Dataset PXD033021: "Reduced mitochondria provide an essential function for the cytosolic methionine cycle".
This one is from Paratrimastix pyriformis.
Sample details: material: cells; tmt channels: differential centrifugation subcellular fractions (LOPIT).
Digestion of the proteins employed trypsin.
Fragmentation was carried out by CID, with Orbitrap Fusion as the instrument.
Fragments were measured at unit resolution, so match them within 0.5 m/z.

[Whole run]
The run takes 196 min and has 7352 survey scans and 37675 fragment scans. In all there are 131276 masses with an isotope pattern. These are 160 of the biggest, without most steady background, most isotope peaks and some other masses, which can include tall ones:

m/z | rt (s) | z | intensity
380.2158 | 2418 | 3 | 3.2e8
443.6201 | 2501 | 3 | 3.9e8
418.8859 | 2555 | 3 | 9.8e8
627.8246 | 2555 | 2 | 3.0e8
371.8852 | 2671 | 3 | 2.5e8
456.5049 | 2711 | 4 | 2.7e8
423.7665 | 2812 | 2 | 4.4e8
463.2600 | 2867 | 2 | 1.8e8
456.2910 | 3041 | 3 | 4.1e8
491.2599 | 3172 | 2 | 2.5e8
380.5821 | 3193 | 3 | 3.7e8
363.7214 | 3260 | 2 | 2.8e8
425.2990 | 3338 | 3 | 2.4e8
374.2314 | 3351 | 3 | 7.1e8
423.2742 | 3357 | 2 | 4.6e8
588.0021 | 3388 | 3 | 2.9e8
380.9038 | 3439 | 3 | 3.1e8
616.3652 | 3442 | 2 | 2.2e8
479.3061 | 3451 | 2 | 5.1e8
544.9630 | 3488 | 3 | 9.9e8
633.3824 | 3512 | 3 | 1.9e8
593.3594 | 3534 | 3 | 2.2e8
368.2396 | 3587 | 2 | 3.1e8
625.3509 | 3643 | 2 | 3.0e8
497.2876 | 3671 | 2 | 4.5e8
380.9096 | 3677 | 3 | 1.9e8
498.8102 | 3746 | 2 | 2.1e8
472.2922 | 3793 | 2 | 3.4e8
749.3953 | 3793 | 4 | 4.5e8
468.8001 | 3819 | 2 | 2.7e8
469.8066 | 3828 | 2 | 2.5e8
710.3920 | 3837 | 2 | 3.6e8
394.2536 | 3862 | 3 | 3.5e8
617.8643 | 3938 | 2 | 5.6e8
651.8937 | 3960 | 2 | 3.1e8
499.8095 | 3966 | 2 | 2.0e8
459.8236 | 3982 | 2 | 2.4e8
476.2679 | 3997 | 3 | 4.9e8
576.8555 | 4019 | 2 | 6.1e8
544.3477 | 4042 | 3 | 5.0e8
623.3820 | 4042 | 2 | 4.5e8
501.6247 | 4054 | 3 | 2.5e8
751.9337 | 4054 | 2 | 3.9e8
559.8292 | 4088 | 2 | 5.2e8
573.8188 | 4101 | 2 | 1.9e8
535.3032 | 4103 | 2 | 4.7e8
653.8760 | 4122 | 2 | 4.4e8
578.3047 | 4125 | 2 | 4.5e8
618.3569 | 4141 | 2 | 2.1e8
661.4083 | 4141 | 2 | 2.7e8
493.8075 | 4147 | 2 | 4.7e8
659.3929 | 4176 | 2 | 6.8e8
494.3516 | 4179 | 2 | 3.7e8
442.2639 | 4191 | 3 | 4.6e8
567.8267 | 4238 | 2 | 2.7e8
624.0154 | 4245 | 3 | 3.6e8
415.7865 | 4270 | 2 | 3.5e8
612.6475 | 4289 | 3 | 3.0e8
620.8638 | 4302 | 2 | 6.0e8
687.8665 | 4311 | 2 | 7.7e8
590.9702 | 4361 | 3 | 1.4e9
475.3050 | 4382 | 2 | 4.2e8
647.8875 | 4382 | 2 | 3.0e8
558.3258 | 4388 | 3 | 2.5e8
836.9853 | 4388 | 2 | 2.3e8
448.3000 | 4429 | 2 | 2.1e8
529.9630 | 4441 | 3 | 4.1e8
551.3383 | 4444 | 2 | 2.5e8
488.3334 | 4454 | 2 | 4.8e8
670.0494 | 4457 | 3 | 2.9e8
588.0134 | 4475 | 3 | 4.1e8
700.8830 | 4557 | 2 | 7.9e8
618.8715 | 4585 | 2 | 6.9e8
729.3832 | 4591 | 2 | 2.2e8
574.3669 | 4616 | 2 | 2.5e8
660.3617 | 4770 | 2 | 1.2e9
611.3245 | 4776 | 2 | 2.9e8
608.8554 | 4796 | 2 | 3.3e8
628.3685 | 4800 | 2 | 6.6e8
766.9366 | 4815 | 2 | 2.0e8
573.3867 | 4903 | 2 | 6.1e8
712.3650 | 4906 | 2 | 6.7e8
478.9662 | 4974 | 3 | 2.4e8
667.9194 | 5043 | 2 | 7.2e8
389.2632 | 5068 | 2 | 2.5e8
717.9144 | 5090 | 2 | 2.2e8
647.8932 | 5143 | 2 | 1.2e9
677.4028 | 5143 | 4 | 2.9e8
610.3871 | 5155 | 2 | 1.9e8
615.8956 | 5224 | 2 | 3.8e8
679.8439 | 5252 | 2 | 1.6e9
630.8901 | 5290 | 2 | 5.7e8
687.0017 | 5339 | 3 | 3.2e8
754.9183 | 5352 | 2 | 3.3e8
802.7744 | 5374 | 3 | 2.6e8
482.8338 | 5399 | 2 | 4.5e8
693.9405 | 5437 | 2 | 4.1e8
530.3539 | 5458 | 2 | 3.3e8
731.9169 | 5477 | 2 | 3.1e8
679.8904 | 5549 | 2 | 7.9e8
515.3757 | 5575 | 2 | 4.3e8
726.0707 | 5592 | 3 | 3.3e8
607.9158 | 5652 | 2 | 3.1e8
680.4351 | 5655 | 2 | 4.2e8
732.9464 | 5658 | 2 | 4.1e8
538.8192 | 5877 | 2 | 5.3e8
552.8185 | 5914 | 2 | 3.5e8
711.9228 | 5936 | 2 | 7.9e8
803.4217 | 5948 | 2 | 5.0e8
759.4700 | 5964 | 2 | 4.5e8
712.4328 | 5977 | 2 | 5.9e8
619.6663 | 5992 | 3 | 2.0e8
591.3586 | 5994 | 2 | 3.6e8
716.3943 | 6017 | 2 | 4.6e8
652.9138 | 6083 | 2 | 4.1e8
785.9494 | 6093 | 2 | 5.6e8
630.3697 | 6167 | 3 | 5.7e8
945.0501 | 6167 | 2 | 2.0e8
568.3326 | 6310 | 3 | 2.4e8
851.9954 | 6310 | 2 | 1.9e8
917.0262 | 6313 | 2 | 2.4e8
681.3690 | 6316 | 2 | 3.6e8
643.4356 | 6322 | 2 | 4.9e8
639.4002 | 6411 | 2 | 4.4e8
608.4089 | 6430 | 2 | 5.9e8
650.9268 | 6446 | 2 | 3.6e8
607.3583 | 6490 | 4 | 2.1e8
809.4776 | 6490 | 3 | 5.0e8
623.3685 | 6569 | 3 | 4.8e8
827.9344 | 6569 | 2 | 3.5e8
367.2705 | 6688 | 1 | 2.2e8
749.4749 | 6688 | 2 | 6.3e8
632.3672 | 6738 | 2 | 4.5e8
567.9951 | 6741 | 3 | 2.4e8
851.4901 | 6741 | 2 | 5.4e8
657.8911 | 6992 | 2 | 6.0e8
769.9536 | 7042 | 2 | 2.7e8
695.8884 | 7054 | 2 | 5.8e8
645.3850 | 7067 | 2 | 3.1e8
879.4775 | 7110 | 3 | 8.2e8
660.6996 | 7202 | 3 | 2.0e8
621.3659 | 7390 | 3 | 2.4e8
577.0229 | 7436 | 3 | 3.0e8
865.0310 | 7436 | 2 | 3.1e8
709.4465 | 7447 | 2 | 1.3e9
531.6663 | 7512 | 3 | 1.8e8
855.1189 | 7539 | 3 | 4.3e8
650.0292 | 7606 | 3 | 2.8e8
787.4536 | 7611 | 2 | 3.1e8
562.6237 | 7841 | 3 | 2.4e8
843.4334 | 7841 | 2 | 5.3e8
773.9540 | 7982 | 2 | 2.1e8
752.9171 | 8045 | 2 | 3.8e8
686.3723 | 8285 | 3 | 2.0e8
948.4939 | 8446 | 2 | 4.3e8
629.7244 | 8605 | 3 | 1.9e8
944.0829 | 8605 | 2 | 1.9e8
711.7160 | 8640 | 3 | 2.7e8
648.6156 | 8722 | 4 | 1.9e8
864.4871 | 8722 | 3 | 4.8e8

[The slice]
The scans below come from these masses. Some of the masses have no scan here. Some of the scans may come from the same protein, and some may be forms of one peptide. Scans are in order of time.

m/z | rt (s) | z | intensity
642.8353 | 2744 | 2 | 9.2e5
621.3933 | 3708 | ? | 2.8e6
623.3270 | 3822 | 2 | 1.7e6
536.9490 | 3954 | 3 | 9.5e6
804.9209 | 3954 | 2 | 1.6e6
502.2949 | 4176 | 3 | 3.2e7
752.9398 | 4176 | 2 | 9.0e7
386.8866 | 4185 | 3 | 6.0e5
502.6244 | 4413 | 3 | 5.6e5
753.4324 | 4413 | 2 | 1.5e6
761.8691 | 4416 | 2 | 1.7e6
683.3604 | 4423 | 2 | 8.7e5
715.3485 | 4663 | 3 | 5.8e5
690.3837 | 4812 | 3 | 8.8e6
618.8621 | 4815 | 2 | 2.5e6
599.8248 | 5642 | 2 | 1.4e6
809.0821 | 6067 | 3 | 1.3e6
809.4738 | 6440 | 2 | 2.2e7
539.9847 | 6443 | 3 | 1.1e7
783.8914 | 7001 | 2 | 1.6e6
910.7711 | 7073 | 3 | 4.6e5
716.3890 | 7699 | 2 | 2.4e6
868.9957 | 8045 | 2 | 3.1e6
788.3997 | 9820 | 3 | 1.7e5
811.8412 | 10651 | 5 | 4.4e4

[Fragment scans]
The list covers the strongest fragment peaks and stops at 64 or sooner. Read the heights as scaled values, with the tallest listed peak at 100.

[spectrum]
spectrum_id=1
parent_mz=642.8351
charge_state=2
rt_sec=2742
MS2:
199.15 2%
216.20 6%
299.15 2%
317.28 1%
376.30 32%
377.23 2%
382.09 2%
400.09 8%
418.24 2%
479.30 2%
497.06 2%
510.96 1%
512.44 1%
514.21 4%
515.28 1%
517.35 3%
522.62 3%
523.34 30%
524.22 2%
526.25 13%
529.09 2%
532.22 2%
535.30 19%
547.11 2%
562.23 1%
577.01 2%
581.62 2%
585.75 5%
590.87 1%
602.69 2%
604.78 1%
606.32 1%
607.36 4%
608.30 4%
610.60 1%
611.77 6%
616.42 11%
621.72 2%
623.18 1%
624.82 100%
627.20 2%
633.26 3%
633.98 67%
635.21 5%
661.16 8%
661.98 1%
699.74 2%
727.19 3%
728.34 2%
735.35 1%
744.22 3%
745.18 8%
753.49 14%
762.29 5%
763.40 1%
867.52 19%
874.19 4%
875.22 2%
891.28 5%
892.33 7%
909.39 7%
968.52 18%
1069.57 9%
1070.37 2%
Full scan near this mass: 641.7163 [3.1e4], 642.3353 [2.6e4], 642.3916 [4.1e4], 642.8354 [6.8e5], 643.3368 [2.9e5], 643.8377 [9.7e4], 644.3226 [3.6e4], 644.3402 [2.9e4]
Annotated peaks: 216.20 b2 | 299.15 b3-H2O | 376.30 y1 | 377.23 y1 isotope | 400.09 b4-H2O | 418.24 b4 | 514.21 b5-H2O | 523.34 y2 | 524.22 y2 isotope | 526.25 y7-H2O^2 | 532.22 b5 | 535.30 y7^2 | 585.75 y8^2 | 607.36 y3-NH3 | 633.26 a6 | 633.98 precursor-H2O^2 | 661.16 b6 | 661.98 b6 isotope | 744.22 b7-H2O | 753.49 y4 | 762.29 b7 | 763.40 b7 isotope | 867.52 y5 | 892.33 b8-NH3 | 909.39 b8 | 968.52 y6 | 1069.57 y7
Sequence: NTTTNETFK(+229.16), 0.99

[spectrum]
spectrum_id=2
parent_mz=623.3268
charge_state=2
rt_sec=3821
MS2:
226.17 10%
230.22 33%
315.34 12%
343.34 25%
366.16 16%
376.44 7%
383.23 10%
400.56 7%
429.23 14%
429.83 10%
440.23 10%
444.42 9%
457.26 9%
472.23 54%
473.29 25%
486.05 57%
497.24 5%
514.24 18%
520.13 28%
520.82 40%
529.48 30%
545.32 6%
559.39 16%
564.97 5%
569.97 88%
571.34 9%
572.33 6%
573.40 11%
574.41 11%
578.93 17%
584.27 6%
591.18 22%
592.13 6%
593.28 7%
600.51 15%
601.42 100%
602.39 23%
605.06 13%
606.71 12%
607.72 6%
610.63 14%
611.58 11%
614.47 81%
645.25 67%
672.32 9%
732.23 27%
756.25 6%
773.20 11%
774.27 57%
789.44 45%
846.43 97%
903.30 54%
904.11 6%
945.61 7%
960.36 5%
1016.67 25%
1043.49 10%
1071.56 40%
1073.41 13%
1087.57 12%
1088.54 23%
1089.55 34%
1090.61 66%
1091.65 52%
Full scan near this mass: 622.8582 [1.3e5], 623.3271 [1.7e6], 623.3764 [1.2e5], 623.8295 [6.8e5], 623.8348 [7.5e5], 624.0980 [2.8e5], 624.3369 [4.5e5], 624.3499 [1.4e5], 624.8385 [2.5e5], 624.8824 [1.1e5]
Annotated peaks: 315.34 a1 | 343.34 b1 | 383.23 y3-NH3 | 440.23 y4-NH3 | 444.42 a2 | 457.26 y4 | 472.23 b2 | 497.24 y5-NH3 | 514.24 y5 | 573.40 a3 | 584.27 b3-NH3 | 601.42 b3 | 602.39 b3 isotope | 614.47 precursor-H2O^2 | 645.25 y6 | 732.23 b4 | 756.25 y7-H2O | 774.27 y7 | 789.44 b5 | 846.43 b6 | 903.30 y8 | 904.11 y8 isotope | 1071.56 b8
Sequence: (+229.16)-LEEMGGPQR, 0.99

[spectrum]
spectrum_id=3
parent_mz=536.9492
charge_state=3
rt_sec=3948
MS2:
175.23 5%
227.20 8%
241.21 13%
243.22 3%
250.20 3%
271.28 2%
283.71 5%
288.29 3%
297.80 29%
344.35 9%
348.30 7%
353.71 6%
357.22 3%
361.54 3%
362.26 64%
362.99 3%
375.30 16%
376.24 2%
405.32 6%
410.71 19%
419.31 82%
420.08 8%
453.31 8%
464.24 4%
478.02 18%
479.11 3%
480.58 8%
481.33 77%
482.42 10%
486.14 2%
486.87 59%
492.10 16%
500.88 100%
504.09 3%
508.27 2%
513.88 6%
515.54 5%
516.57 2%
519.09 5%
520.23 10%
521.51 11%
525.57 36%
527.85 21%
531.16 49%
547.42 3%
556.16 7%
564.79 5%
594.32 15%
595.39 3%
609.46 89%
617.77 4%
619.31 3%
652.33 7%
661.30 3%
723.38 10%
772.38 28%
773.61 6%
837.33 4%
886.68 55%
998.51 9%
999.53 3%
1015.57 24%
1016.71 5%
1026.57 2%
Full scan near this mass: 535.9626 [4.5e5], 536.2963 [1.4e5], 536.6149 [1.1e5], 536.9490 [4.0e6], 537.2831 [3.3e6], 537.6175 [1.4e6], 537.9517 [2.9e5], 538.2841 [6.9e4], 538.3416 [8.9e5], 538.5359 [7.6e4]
Annotated peaks: 175.23 y1 | 241.21 b2^2 | 271.28 y2-NH3 | 288.29 y2 | 297.80 b3^2 | 344.35 b1 | 357.22 y3-H2O | 362.26 b4^2 | 375.30 y3 | 376.24 y3 isotope | 410.71 b5-H2O^2 or b5-NH3^2 | 419.31 b5^2 | 453.31 a2 | 481.33 b2 | 482.42 b2 isotope | 492.10 b6-H2O^2 | 500.88 b6^2 | 508.27 y8^2 | 520.23 y4-H2O | 531.16 precursor-H2O^3 | 564.79 y9^2 | 594.32 b3 | 595.39 b3 isotope | 609.46 y5 | 617.77 b8^2 | 661.30 b9^2 | 723.38 b4 | 772.38 y6 | 886.68 y7 | 998.51 y8-NH3 | 999.53 y8-NH3 isotope | 1015.57 y8 | 1016.71 y8 isotope
Sequence: (+229.16)-NHLENYAYSIR, 0.99

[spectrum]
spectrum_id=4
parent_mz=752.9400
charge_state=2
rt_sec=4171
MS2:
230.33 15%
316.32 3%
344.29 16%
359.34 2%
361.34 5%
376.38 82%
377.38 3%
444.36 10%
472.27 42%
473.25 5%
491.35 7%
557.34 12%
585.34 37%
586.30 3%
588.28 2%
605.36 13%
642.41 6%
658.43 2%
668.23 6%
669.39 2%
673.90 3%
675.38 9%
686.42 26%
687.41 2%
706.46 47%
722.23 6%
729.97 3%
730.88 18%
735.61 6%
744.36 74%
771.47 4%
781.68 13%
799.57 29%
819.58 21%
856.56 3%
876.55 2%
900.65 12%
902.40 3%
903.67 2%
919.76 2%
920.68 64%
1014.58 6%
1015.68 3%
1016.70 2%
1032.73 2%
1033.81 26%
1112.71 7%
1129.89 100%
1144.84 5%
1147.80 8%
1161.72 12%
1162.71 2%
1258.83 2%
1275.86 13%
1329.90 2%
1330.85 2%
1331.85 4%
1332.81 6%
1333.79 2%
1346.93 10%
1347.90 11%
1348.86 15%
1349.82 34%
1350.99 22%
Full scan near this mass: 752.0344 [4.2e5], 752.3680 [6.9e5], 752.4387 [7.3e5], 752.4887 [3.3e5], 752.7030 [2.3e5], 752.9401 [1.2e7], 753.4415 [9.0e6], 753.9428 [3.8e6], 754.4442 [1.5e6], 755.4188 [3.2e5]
Annotated peaks: 316.32 a1 | 344.29 b1 | 359.34 y1-NH3 | 376.38 y1 | 377.38 y1 isotope | 444.36 a2 | 472.27 b2 | 473.25 b2 isotope | 491.35 y2 | 557.34 a3 | 585.34 b3 | 586.30 b3 isotope | 605.36 y3 | 658.43 a4 | 686.42 b4 | 687.41 b4 isotope | 706.46 y4 | 744.36 precursor-H2O^2 | 771.47 a5 | 781.68 b5-H2O | 799.57 b5 | 819.58 y5 | 900.65 b6 | 903.67 y6-NH3 | 920.68 y6 | 1014.58 b7 | 1033.81 y7 | 1112.71 b8-NH3 | 1161.72 y8 | 1162.71 y8 isotope
Sequence: (+229.16)-NQITITNDK(+229.16), 0.99

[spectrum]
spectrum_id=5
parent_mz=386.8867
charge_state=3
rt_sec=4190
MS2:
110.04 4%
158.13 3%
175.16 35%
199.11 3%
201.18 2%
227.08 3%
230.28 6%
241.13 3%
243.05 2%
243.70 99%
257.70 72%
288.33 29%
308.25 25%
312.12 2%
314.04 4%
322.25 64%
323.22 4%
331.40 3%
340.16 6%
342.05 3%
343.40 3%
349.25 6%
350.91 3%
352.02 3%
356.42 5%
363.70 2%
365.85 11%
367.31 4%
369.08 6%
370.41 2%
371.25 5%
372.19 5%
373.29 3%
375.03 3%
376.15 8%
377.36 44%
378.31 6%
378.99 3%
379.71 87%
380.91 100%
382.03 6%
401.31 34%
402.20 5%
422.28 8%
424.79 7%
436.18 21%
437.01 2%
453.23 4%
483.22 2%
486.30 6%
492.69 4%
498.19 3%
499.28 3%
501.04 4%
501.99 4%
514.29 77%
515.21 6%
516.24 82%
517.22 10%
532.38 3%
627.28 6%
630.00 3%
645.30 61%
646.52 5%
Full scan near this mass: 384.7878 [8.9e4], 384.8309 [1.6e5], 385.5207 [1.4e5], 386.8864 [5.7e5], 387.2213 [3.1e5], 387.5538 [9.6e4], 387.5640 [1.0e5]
Annotated peaks: 110.04 H immonium | 175.16 y1 | 257.70 b2^2 | 288.33 y2 | 322.25 b3^2 | 377.36 b1 | 378.31 b1 isotope | 379.71 b4^2 | 380.91 precursor-H2O^3 | 401.31 y3 | 402.20 y3 isotope | 436.18 b5^2 | 514.29 b2 | 515.21 b2 isotope | 516.24 y4 | 517.22 y4 isotope | 645.30 y5
Sequence: (+229.16)-FHEDLLR, 0.99

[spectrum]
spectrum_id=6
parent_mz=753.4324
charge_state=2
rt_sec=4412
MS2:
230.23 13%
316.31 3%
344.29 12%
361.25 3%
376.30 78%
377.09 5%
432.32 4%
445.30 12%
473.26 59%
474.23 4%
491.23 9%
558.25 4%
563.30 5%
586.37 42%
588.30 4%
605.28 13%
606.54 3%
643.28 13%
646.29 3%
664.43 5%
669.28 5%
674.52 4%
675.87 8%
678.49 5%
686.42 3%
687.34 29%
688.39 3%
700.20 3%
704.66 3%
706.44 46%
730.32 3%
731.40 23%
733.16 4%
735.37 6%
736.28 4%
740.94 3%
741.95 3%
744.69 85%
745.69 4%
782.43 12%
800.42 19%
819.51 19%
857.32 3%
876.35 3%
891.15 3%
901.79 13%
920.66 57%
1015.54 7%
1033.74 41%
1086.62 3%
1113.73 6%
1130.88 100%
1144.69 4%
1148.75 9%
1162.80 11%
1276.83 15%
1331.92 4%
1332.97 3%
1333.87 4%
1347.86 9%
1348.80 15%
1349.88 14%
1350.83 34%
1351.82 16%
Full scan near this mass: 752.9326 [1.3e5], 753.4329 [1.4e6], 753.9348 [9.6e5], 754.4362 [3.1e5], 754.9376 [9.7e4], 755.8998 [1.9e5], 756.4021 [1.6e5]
Against scan 4, this peptide measures about 0.98 Da heavier. Shared peaks include that scan's b1, y1, y2, y3, y4, y5, y6 and y7.
Annotated peaks: 316.31 a1 | 344.29 b1 | 376.30 y1 | 445.30 a2 | 473.26 b2 | 491.23 y2 | 558.25 a3 | 586.37 b3 | 588.30 y3-NH3 | 605.28 y3 | 669.28 b4-H2O | 687.34 b4 | 706.44 y4 | 744.69 precursor-H2O^2 | 782.43 b5-H2O | 800.42 b5 | 819.51 y5 | 901.79 b6 | 920.66 y6 | 1033.74 y7 | 1113.73 b8-NH3 | 1130.88 b8 | 1144.69 y8-H2O | 1162.80 y8
Sequence: (+229.16)-NQ(+0.98)ITITNDK(+229.16), 0.95 / (+229.16)-N(+0.98)QITITNDK(+229.16), 0.05

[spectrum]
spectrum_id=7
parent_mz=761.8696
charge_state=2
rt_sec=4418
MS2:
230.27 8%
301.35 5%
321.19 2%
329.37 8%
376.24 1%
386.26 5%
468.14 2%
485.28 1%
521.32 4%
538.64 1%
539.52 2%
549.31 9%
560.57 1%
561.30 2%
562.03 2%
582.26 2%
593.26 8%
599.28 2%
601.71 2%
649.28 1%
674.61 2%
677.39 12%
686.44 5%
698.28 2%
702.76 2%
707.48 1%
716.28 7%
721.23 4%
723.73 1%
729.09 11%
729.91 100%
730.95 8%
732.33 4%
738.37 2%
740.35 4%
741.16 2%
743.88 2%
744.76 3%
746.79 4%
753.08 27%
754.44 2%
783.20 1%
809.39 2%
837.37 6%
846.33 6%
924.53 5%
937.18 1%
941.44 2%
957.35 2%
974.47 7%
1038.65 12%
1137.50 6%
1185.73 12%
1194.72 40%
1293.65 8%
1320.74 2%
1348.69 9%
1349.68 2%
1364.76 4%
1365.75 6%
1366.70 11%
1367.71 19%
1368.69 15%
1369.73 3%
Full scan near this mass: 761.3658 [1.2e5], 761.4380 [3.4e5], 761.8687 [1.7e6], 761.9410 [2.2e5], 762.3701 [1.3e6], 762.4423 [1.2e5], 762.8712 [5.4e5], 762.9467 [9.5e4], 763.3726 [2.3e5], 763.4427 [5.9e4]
Annotated peaks: 301.35 a1 | 321.19 y2-NH3 | 329.37 b1 | 386.26 b2 | 485.28 y3 | 521.32 a3 | 549.31 b3 | 599.28 y4 | 677.39 b4 | 686.44 y5 | 753.08 precursor-H2O^2 | 809.39 a5 | 837.37 b5 | 846.33 y6 | 924.53 b6 | 974.47 y7 | 1038.65 b7 | 1137.50 y8 | 1185.73 b8 | 1194.72 y9 | 1348.69 b9 | 1349.68 b9 isotope
Sequence: (+229.16)-VGYQC(+57.02)SNFYR, 0.99

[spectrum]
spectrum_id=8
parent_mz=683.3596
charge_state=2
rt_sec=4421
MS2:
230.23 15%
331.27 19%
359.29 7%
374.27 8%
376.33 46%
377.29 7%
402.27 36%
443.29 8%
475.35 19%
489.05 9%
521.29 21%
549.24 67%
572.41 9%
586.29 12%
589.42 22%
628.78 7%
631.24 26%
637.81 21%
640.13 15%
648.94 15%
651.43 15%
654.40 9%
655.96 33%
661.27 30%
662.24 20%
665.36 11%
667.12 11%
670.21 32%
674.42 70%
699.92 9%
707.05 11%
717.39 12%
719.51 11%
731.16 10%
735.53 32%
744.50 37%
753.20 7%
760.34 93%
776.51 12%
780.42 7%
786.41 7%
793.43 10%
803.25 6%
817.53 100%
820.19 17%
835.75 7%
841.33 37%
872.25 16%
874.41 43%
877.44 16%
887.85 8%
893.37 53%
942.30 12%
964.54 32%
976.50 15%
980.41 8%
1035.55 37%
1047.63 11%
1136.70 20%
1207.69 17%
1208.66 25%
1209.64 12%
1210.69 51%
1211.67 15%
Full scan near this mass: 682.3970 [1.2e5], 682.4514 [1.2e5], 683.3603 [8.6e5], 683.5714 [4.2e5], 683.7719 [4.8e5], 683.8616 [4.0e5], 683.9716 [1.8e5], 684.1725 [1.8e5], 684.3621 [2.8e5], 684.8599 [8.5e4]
Annotated peaks: 331.27 b1 | 374.27 a2 | 402.27 b2 | 521.29 a3 | 549.24 b3 | 674.42 precursor-H2O^2 | 717.39 b5 | 817.53 y8 | 877.44 b6 | 964.54 y9 | 976.50 b7 | 1035.55 y10 | 1047.63 b8
Sequence: (+229.16)-TAFPAC(+57.02)VASGR, 0.85

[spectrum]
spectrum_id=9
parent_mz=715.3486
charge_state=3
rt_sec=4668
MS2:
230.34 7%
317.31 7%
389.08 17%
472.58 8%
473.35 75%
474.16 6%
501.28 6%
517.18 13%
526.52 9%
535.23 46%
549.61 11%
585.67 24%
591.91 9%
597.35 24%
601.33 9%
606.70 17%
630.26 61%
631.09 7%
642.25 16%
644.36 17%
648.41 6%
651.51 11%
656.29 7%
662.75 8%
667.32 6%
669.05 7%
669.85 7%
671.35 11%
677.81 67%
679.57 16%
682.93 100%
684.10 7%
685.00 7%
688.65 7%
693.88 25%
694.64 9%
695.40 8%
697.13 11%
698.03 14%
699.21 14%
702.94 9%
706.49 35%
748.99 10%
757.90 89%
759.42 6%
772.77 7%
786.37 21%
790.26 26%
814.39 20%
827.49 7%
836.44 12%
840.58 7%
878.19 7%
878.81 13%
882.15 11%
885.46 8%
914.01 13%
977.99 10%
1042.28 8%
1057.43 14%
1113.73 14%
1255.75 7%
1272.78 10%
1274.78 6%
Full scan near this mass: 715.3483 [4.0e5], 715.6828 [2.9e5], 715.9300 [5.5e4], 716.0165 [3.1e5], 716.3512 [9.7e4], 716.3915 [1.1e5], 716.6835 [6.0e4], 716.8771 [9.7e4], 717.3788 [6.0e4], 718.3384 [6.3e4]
Annotated peaks: 389.08 b3 | 473.35 y2 | 474.16 y2 isotope | 517.18 b4 | 535.23 y7^2 | 585.67 y8^2 | 601.33 y3 | 630.26 b5 | 631.09 b5 isotope | 644.36 b11^2 | 669.05 y10-H2O^2 | 677.81 y10^2 | 748.99 y11-H2O^2 | 757.90 y11^2 | 772.77 b13^2 | 790.26 b6 | 814.39 y12^2 | 827.49 b14-H2O^2 | 836.44 b14^2 | 878.81 y13^2 | 914.01 y14^2 | 977.99 y15^2 | 1057.43 b9-H2O
Sequence: (+42.01)-M(+15.99)QAQIC(+57.02)PSTPDQQQPK(+229.16), 0.99

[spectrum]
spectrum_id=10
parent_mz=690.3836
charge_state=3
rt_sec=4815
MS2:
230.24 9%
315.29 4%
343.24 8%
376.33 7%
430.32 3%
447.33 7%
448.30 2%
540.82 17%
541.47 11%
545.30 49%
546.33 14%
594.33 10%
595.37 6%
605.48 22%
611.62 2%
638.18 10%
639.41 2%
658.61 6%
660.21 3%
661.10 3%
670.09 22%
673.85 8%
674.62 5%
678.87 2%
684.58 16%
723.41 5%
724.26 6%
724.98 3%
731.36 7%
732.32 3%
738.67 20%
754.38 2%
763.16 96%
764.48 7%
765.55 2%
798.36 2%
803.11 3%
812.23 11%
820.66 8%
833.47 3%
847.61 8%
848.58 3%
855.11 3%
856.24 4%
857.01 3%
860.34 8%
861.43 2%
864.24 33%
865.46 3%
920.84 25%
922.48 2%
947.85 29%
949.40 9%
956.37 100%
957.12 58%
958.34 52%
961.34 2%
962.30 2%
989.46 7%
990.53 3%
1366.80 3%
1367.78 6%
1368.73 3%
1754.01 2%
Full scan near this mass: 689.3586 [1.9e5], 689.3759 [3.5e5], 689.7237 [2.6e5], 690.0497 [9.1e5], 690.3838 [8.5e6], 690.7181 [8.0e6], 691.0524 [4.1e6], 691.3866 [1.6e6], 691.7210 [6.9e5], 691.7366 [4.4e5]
Annotated peaks: 315.29 a1 | 343.24 b1 | 376.33 y1 | 447.33 y2 | 448.30 y2 isotope | 540.82 y5^2 | 545.30 b3 | 546.33 b3 isotope | 594.33 y3 | 605.48 y6^2 | 670.09 y7^2 | 673.85 b8^2 | 684.58 precursor-H2O^3 | 723.41 y4 | 731.36 b5 | 732.32 b5 isotope | 738.67 b9^2 | 763.16 y9^2 | 803.11 b10-H2O^2 | 812.23 b10^2 | 820.66 y10^2 | 847.61 b11^2 | 855.11 y11-H2O^2 | 860.34 b6 | 861.43 b6 isotope | 864.24 y11^2 | 989.46 b7 | 990.53 b7 isotope
Sequence: (+229.16)-LSDGEEEK(+229.16)EFAK(+229.16), 0.99

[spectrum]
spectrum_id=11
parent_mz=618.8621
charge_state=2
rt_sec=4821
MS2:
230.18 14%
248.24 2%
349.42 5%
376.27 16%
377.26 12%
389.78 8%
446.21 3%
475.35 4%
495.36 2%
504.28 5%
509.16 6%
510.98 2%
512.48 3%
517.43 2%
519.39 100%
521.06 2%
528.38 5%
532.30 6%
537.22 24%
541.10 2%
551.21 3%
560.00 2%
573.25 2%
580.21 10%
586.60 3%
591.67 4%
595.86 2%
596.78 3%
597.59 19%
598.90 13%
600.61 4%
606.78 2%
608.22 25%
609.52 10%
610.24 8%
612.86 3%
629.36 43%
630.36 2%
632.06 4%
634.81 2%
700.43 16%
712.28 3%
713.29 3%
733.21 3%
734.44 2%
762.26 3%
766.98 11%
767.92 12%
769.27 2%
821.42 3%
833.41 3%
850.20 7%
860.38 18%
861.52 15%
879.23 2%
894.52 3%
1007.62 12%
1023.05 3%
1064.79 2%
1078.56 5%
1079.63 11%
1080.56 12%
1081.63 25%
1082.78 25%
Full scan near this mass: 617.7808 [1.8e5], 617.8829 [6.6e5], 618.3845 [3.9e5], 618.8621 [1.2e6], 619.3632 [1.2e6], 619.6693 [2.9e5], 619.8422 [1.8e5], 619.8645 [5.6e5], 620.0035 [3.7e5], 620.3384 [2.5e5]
Annotated peaks: 376.27 y1 | 475.35 y2 | 509.16 a2 | 519.39 b2-H2O | 532.30 y3 | 537.22 b2 | 580.21 a3 | 608.22 b3 | 629.36 y4 | 630.36 y4 isotope | 700.43 y5 | 762.26 b5 | 833.41 a6 | 860.38 y6
Sequence: (+229.16)-FC(+57.02)APGVK(+229.16), 0.99

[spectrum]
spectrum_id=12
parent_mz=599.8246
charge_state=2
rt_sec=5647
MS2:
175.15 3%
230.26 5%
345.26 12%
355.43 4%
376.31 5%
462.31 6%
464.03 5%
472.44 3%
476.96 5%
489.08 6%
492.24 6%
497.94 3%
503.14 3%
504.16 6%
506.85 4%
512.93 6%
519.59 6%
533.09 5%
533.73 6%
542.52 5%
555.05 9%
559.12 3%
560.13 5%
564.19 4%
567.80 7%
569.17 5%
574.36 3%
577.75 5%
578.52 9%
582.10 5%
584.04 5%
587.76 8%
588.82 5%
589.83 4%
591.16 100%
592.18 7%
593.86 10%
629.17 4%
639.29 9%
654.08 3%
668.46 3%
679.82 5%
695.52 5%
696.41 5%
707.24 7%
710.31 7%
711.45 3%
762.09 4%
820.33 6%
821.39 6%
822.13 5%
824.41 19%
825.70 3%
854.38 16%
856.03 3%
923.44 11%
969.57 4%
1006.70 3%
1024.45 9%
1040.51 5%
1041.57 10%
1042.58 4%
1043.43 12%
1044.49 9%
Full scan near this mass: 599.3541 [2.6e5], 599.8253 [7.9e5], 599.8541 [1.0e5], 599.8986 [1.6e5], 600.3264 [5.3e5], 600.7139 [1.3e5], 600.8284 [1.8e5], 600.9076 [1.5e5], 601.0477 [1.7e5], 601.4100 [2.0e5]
Annotated peaks: 175.15 y1 | 345.26 b1 or y6-H2O^2 | 492.24 b2 | 591.16 precursor-H2O^2 | 639.29 b3 | 707.24 y6 | 710.31 b4 | 711.45 b4 isotope | 824.41 b5 | 854.38 y7 | 923.44 b6 | 1024.45 b7
Sequence: (+229.16)-DFFANVTR, 0.99

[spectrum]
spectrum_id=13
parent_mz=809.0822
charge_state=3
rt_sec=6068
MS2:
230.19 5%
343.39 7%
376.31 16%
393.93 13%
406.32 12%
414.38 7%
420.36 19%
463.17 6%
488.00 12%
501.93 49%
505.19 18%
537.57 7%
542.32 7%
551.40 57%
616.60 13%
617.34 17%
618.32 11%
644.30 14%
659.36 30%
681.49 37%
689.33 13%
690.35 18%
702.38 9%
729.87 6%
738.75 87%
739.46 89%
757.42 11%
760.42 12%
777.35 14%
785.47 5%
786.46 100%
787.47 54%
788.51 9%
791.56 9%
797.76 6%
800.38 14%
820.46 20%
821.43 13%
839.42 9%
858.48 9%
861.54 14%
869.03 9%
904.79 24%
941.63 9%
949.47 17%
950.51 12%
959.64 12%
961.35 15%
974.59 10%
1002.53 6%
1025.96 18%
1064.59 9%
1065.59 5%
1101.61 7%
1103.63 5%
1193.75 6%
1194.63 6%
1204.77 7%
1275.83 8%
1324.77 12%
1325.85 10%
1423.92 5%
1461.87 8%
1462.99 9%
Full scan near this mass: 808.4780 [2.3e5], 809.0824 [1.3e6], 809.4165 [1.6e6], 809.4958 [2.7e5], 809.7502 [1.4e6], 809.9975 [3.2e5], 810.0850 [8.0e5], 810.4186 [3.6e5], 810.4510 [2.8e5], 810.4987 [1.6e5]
Annotated peaks: 343.39 b1 | 376.31 y1 | 393.93 y5^2 | 414.38 b2 | 420.36 b5^2 | 501.93 b6^2 | 505.19 y2 | 542.32 b3 | 551.40 b7^2 | 616.60 b8^2 | 681.49 b9^2 | 689.33 y4 | 702.38 b4 | 729.87 b10-H2O^2 | 738.75 b10^2 | 786.46 y5 | 787.47 y5 isotope | 820.46 b11^2 | 839.42 b5 | 869.03 b12^2 | 904.79 b13^2 | 949.47 y6 | 950.51 y6 isotope | 961.35 b14^2 | 1002.53 b6 | 1025.96 b15^2 | 1064.59 y7 | 1065.59 y7 isotope | 1101.61 b7 | 1193.75 y8 | 1194.63 y8 isotope | 1324.77 y9 | 1325.85 y9 isotope | 1423.92 y10
Sequence: (+229.16)-LAQC(+57.02)HYVMEDYPALEK(+229.16), 0.99

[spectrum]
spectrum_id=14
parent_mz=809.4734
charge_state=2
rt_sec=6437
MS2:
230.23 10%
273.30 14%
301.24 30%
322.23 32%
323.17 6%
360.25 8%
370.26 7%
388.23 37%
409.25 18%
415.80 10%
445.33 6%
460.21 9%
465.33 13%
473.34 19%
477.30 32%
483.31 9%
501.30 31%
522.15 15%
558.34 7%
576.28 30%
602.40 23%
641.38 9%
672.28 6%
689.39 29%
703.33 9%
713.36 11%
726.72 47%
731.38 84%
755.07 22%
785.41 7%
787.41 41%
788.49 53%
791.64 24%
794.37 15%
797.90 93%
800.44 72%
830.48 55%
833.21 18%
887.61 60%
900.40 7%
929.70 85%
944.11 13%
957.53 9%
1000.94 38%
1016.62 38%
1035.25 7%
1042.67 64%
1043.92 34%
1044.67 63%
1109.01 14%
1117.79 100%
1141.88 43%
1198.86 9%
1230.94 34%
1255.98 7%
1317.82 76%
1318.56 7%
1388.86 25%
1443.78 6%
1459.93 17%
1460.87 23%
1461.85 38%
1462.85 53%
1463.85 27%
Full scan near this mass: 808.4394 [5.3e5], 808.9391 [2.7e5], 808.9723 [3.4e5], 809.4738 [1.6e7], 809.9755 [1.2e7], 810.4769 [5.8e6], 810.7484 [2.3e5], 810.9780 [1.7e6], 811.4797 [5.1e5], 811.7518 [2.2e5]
Annotated peaks: 273.30 a1 | 301.24 b1 | 360.25 a2 | 370.26 b2-H2O | 388.23 b2 | 460.21 y5-NH3 | 473.34 a3 | 477.30 y5 | 483.31 b3-H2O | 501.30 b3 | 558.34 y6-H2O | 576.28 y6 | 602.40 b4 | 672.28 y7-NH3 | 689.39 y7 | 703.33 a5 | 713.36 b5-H2O | 731.38 b5 | 788.49 y8 | 800.44 precursor-H2O^2 | 830.48 b6 | 887.61 y9 | 929.70 b7 | 1016.62 y10 | 1042.67 b8 | 1117.79 y11 | 1141.88 b9 | 1198.86 b10 | 1230.94 y12 | 1255.98 b11 | 1317.82 y13 | 1443.78 b13
Sequence: (+229.16)-ASITEVVLVGGSTR, 0.99

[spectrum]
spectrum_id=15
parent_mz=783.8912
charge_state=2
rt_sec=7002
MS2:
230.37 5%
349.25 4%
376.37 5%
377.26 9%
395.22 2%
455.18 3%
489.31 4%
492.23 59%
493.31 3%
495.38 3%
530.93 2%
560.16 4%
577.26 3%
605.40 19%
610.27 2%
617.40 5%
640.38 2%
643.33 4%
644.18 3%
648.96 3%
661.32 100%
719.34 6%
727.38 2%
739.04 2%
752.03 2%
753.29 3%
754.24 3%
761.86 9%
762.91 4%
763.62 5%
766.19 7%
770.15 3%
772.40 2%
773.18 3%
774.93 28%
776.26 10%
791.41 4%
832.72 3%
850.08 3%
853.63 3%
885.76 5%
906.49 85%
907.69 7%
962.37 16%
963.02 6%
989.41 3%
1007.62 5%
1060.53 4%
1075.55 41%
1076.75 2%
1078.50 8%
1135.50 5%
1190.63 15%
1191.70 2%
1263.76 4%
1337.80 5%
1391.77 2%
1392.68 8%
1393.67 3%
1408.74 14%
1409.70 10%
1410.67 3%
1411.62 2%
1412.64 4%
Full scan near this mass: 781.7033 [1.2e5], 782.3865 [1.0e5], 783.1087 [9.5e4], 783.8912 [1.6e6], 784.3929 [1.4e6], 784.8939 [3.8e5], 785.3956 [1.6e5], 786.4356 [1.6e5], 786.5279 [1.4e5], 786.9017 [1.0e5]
Annotated peaks: 349.25 a1 | 377.26 b1 | 489.31 y4 | 492.23 b2 | 493.31 b2 isotope | 560.16 y5 | 577.26 a3 | 605.40 b3 | 643.33 y6-H2O | 661.32 y6 | 774.93 precursor-H2O^2 | 776.26 y7 | 791.41 b4 | 906.49 b5 | 907.69 b5 isotope | 962.37 y8 | 989.41 b6-H2O | 1007.62 b6 | 1060.53 b7-H2O | 1075.55 y9 | 1078.50 b7 | 1135.50 b8 | 1190.63 y10 | 1191.70 y10 isotope | 1263.76 b9 | 1392.68 b10 | 1393.67 b10 isotope
Sequence: (+229.16)-FDIWDTAGQER, 0.99

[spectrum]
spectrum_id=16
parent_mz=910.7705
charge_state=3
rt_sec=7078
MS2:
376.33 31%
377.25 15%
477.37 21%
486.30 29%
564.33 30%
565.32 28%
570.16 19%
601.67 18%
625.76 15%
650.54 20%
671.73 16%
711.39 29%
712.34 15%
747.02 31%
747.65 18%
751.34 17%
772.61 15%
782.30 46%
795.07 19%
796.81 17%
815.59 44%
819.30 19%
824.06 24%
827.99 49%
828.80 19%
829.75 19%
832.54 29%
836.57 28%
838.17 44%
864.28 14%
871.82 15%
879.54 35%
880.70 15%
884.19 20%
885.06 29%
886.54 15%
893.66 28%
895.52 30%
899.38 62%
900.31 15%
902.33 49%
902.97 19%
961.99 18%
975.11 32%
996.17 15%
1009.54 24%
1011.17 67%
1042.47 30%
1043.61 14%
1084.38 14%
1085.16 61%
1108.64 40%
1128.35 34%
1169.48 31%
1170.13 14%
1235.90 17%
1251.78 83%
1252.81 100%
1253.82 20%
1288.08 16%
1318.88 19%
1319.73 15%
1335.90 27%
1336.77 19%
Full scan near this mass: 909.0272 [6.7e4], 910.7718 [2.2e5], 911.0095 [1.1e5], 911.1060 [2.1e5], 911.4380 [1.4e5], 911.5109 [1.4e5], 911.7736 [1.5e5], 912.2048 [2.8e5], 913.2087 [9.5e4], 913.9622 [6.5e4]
Annotated peaks: 376.33 y1 | 477.37 y2 | 564.33 y3 | 711.39 y4 | 712.34 y4 isotope | 751.34 b11^2 | 782.30 y5 | 795.07 b12^2 | 975.11 b16^2
Sequence: (+229.16)-FTSDSFNSEQESTMGAAFSTK(+229.16), 0.75

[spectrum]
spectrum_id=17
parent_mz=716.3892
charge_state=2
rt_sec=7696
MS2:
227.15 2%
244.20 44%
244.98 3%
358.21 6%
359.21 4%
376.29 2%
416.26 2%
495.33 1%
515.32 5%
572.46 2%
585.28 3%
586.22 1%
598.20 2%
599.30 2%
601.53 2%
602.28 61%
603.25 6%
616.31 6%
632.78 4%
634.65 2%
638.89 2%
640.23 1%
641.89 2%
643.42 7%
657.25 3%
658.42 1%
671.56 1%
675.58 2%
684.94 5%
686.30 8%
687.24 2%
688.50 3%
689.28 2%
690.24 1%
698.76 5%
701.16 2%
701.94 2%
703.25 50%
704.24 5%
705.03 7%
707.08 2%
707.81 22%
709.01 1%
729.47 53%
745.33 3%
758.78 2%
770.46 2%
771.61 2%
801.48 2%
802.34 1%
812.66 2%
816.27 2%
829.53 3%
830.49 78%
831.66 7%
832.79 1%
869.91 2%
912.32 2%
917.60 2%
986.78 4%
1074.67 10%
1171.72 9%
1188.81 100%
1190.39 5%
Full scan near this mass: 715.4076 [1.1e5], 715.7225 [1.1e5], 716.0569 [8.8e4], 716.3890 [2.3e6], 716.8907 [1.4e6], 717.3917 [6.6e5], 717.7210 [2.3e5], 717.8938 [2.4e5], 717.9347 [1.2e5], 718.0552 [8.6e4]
Annotated peaks: 244.20 y2 | 358.21 y3 | 515.32 b3 | 585.28 y5-NH3 | 602.28 y5 | 603.25 y5 isotope | 616.31 b4 | 686.30 y6-NH3 | 687.24 y6-NH3 isotope | 703.25 y6 | 704.24 y6 isotope | 729.47 b5 | 830.49 b6 | 831.66 b6 isotope | 1074.67 b8 | 1171.72 b9-NH3 | 1188.81 b9
Sequence: (+229.16)-GDITITPFNPQ, 0.99

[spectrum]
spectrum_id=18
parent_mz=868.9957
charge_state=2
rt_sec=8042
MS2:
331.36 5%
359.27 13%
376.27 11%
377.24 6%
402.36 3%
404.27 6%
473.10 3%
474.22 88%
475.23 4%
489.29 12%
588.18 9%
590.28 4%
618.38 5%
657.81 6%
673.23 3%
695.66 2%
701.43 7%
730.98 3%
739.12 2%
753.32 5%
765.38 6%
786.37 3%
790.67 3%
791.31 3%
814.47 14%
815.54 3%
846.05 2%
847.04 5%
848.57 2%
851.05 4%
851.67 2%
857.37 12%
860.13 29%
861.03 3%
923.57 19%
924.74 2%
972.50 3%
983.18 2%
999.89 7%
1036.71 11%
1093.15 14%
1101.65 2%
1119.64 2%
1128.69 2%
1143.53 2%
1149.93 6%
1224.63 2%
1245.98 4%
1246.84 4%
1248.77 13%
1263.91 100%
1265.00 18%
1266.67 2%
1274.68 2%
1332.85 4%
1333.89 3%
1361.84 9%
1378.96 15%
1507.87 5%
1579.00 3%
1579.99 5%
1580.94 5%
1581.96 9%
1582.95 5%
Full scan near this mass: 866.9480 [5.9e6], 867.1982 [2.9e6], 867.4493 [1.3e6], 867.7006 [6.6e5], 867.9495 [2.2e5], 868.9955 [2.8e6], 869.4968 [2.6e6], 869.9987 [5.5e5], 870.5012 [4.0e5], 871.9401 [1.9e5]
Annotated peaks: 331.36 a1 | 359.27 b1 | 376.27 y1 | 489.29 y2 | 588.18 b3 | 618.38 y3 | 701.43 b4 | 765.38 y4 | 814.47 b5 | 815.54 b5 isotope | 848.57 y5-H2O | 860.13 precursor-H2O^2 | 923.57 y6 | 924.74 y6 isotope | 972.50 b7 | 1036.71 y7 | 1101.65 b8-H2O | 1119.64 b8 | 1149.93 y8 | 1246.84 y9-H2O | 1248.77 b9 | 1361.84 b10 | 1378.96 y10
Sequence: (+229.16)-ENN(+0.98)LLGTFELK(+229.16), 0.50 / (+229.16)-EN(+0.98)NLLGTFELK(+229.16), 0.45

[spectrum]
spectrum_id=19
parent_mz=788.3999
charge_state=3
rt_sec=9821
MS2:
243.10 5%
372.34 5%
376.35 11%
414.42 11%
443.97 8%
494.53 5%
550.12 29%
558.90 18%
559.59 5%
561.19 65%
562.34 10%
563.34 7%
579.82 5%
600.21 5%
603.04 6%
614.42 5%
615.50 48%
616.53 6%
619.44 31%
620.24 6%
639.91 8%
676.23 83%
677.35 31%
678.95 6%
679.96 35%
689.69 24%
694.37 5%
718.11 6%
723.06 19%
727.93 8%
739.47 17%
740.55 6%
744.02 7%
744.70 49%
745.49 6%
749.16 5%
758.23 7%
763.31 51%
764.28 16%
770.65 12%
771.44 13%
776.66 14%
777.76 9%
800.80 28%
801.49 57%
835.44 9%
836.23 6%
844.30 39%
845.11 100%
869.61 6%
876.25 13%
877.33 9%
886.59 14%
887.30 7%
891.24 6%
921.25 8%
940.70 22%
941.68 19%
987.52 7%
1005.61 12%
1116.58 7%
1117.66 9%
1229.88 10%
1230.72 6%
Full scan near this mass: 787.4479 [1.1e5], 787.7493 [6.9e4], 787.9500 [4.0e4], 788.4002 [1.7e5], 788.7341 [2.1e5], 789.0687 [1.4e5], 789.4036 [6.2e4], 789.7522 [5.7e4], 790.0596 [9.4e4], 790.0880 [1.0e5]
Annotated peaks: 414.42 b2 | 558.90 y10-H2O^2 or b8^2 | 561.19 y5 | 562.34 y5 isotope | 615.50 b9^2 | 676.23 y6 | 677.35 y6 isotope | 679.96 b10^2 | 739.47 b5 or y13^2 | 744.70 b11^2 | 763.31 y7 | 764.28 y7 isotope | 800.80 b12^2 | 835.44 b13-H2O^2 | 844.30 b13^2 | 876.25 y8 | 877.33 y8 isotope | 886.59 b6 | 987.52 b7 | 1005.61 y9 | 1116.58 b8 | 1229.88 b9 | 1230.72 b9 isotope
Sequence: (+229.16)-ALPEVFTELEEISDPSSDR, 0.99

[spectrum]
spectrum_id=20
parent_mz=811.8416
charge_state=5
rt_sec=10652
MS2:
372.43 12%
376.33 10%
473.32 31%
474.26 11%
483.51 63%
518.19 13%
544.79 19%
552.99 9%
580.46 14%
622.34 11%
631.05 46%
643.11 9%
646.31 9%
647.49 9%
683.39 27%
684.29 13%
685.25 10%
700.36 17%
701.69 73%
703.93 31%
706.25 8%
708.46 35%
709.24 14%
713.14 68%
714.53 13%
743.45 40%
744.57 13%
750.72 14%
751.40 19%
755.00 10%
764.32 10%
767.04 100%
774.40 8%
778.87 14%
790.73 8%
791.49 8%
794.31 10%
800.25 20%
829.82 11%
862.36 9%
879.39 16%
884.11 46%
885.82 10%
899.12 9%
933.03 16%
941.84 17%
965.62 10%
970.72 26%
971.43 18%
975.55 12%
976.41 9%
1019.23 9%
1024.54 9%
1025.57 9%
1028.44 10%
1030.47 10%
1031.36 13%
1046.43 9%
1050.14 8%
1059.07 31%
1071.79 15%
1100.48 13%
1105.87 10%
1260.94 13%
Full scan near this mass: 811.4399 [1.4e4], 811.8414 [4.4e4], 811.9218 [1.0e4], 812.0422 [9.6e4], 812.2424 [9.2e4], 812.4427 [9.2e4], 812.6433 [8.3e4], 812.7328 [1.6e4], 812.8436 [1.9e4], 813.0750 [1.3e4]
Annotated peaks: 376.33 y1 | 473.32 y2 | 474.26 y2 isotope | 483.51 y7^2 | 683.39 y4 | 684.29 y4 isotope | 965.62 y7 | 970.72 y17^2
Sequence: (+229.16)-VADFGLSALANIVGTDAAEAPSPPADAPLEPGQPIPK(+229.16), 0.60

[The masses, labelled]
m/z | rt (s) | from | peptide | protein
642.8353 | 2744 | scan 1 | NTTTNETFK(+229.16) | Palmitoyltransferase (A0ABQ8UM32)
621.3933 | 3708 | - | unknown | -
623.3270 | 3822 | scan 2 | (+229.16)-LEEMGGPQR | Myb family protein (A0ABQ8UIJ7)
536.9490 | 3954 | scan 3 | (+229.16)-NHLENYAYSIR | Heat shock cognate 70 kDa protein (A0ABQ8ULX2)
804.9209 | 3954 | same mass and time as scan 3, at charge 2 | (+229.16)-NHLENYAYSIR | Heat shock cognate 70 kDa protein (A0ABQ8ULX2)
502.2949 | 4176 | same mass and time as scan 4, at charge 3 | (+229.16)-NQITITNDK(+229.16) | Heat shock cognate 70 kDa protein (A0ABQ8ULX2)
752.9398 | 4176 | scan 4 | (+229.16)-NQITITNDK(+229.16) | Heat shock cognate 70 kDa protein (A0ABQ8ULX2)
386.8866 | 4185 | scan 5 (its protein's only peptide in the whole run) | (+229.16)-FHEDLLR | MFS-type transporter (A0ABQ8USC4) (rests on one peptide)
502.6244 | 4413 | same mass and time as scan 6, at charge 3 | (+229.16)-NQ(+0.98)ITITNDK(+229.16) (site uncertain) | Heat shock cognate 70 kDa protein (A0ABQ8ULX2)
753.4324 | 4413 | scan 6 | (+229.16)-NQ(+0.98)ITITNDK(+229.16) (site uncertain) | Heat shock cognate 70 kDa protein (A0ABQ8ULX2)
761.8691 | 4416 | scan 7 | (+229.16)-VGYQC(+57.02)SNFYR | Myb family protein (A0ABQ8UIJ7)
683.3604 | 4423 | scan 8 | (+229.16)-TAFPAC(+57.02)VASGR | WD40 repeat protein (A0ABQ8UMS2)
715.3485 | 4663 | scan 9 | (+42.01)-M(+15.99)QAQIC(+57.02)PSTPDQQQPK(+229.16) | dCTP deaminase (A0ABQ8UFS3)
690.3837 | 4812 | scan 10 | (+229.16)-LSDGEEEK(+229.16)EFAK(+229.16) | Palmitoyltransferase (A0ABQ8UM32)
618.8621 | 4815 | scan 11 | (+229.16)-FC(+57.02)APGVK(+229.16) | Myb family protein (A0ABQ8UIJ7)
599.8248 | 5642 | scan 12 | (+229.16)-DFFANVTR | Heat shock cognate 70 kDa protein (A0ABQ8ULX2)
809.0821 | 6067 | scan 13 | (+229.16)-LAQC(+57.02)HYVMEDYPALEK(+229.16) | WD40 repeat protein (A0ABQ8UMS2)
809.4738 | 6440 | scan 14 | (+229.16)-ASITEVVLVGGSTR | Heat shock cognate 70 kDa protein (A0ABQ8ULX2)
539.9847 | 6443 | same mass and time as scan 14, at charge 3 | (+229.16)-ASITEVVLVGGSTR | Heat shock cognate 70 kDa protein (A0ABQ8ULX2)
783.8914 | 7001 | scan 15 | (+229.16)-FDIWDTAGQER | Ras-related protein RABF2b (A0ABQ8UWW9)
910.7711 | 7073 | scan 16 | (+229.16)-FTSDSFNSEQESTMGAAFSTK(+229.16) (uncertain) | Ras-related protein RABF2b (A0ABQ8UWW9), if the peptide is right
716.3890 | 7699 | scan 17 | (+229.16)-GDITITPFNPQ | dCTP deaminase (A0ABQ8UFS3)
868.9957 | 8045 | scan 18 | (+229.16)-ENN(+0.98)LLGTFELK(+229.16) (site uncertain) | Heat shock cognate 70 kDa protein (A0ABQ8ULX2)
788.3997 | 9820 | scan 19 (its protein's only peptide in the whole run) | (+229.16)-ALPEVFTELEEISDPSSDR | Uncharacterized protein (A0ABQ8UPH4) (rests on one peptide)
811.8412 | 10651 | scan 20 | (+229.16)-VADFGLSALANIVGTDAAEAPSPPADAPLEPGQPIPK(+229.16) (uncertain) | Uncharacterized protein (A0ABQ8UUL2), if the peptide is right

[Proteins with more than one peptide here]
- Scans 1 and 10: 2 peptides of Palmitoyltransferase (PAPYR_3631, A0ABQ8UM32). These scans cover residues 285-305 of its 872 residues.
- Scans 2, 7 and 11: 3 peptides of Myb family protein (PAPYR_8036, A0ABQ8UIJ7). These scans cover residues 62-68, 86-94 and 109-118 of its 427 residues.
- Scans 3, 4, 6, 12, 14 and 18: 5 peptides of Heat shock cognate 70 kDa protein (PAPYR_3570, A0ABQ8ULX2). These scans cover residues 296-303, 333-346, 456-466, 503-511 and 544-554 of its 674 residues.
- Scans 8 and 13: 2 peptides of WD40 repeat protein (PAPYR_4165, A0ABQ8UMS2). These scans cover residues 414-429 and 778-788 of its 827 residues.
- Scans 9 and 17: 2 peptides of dCTP deaminase (PAPYR_8186, A0ABQ8UFS3). These scans cover residues 1-16 and 54-64 of its 209 residues.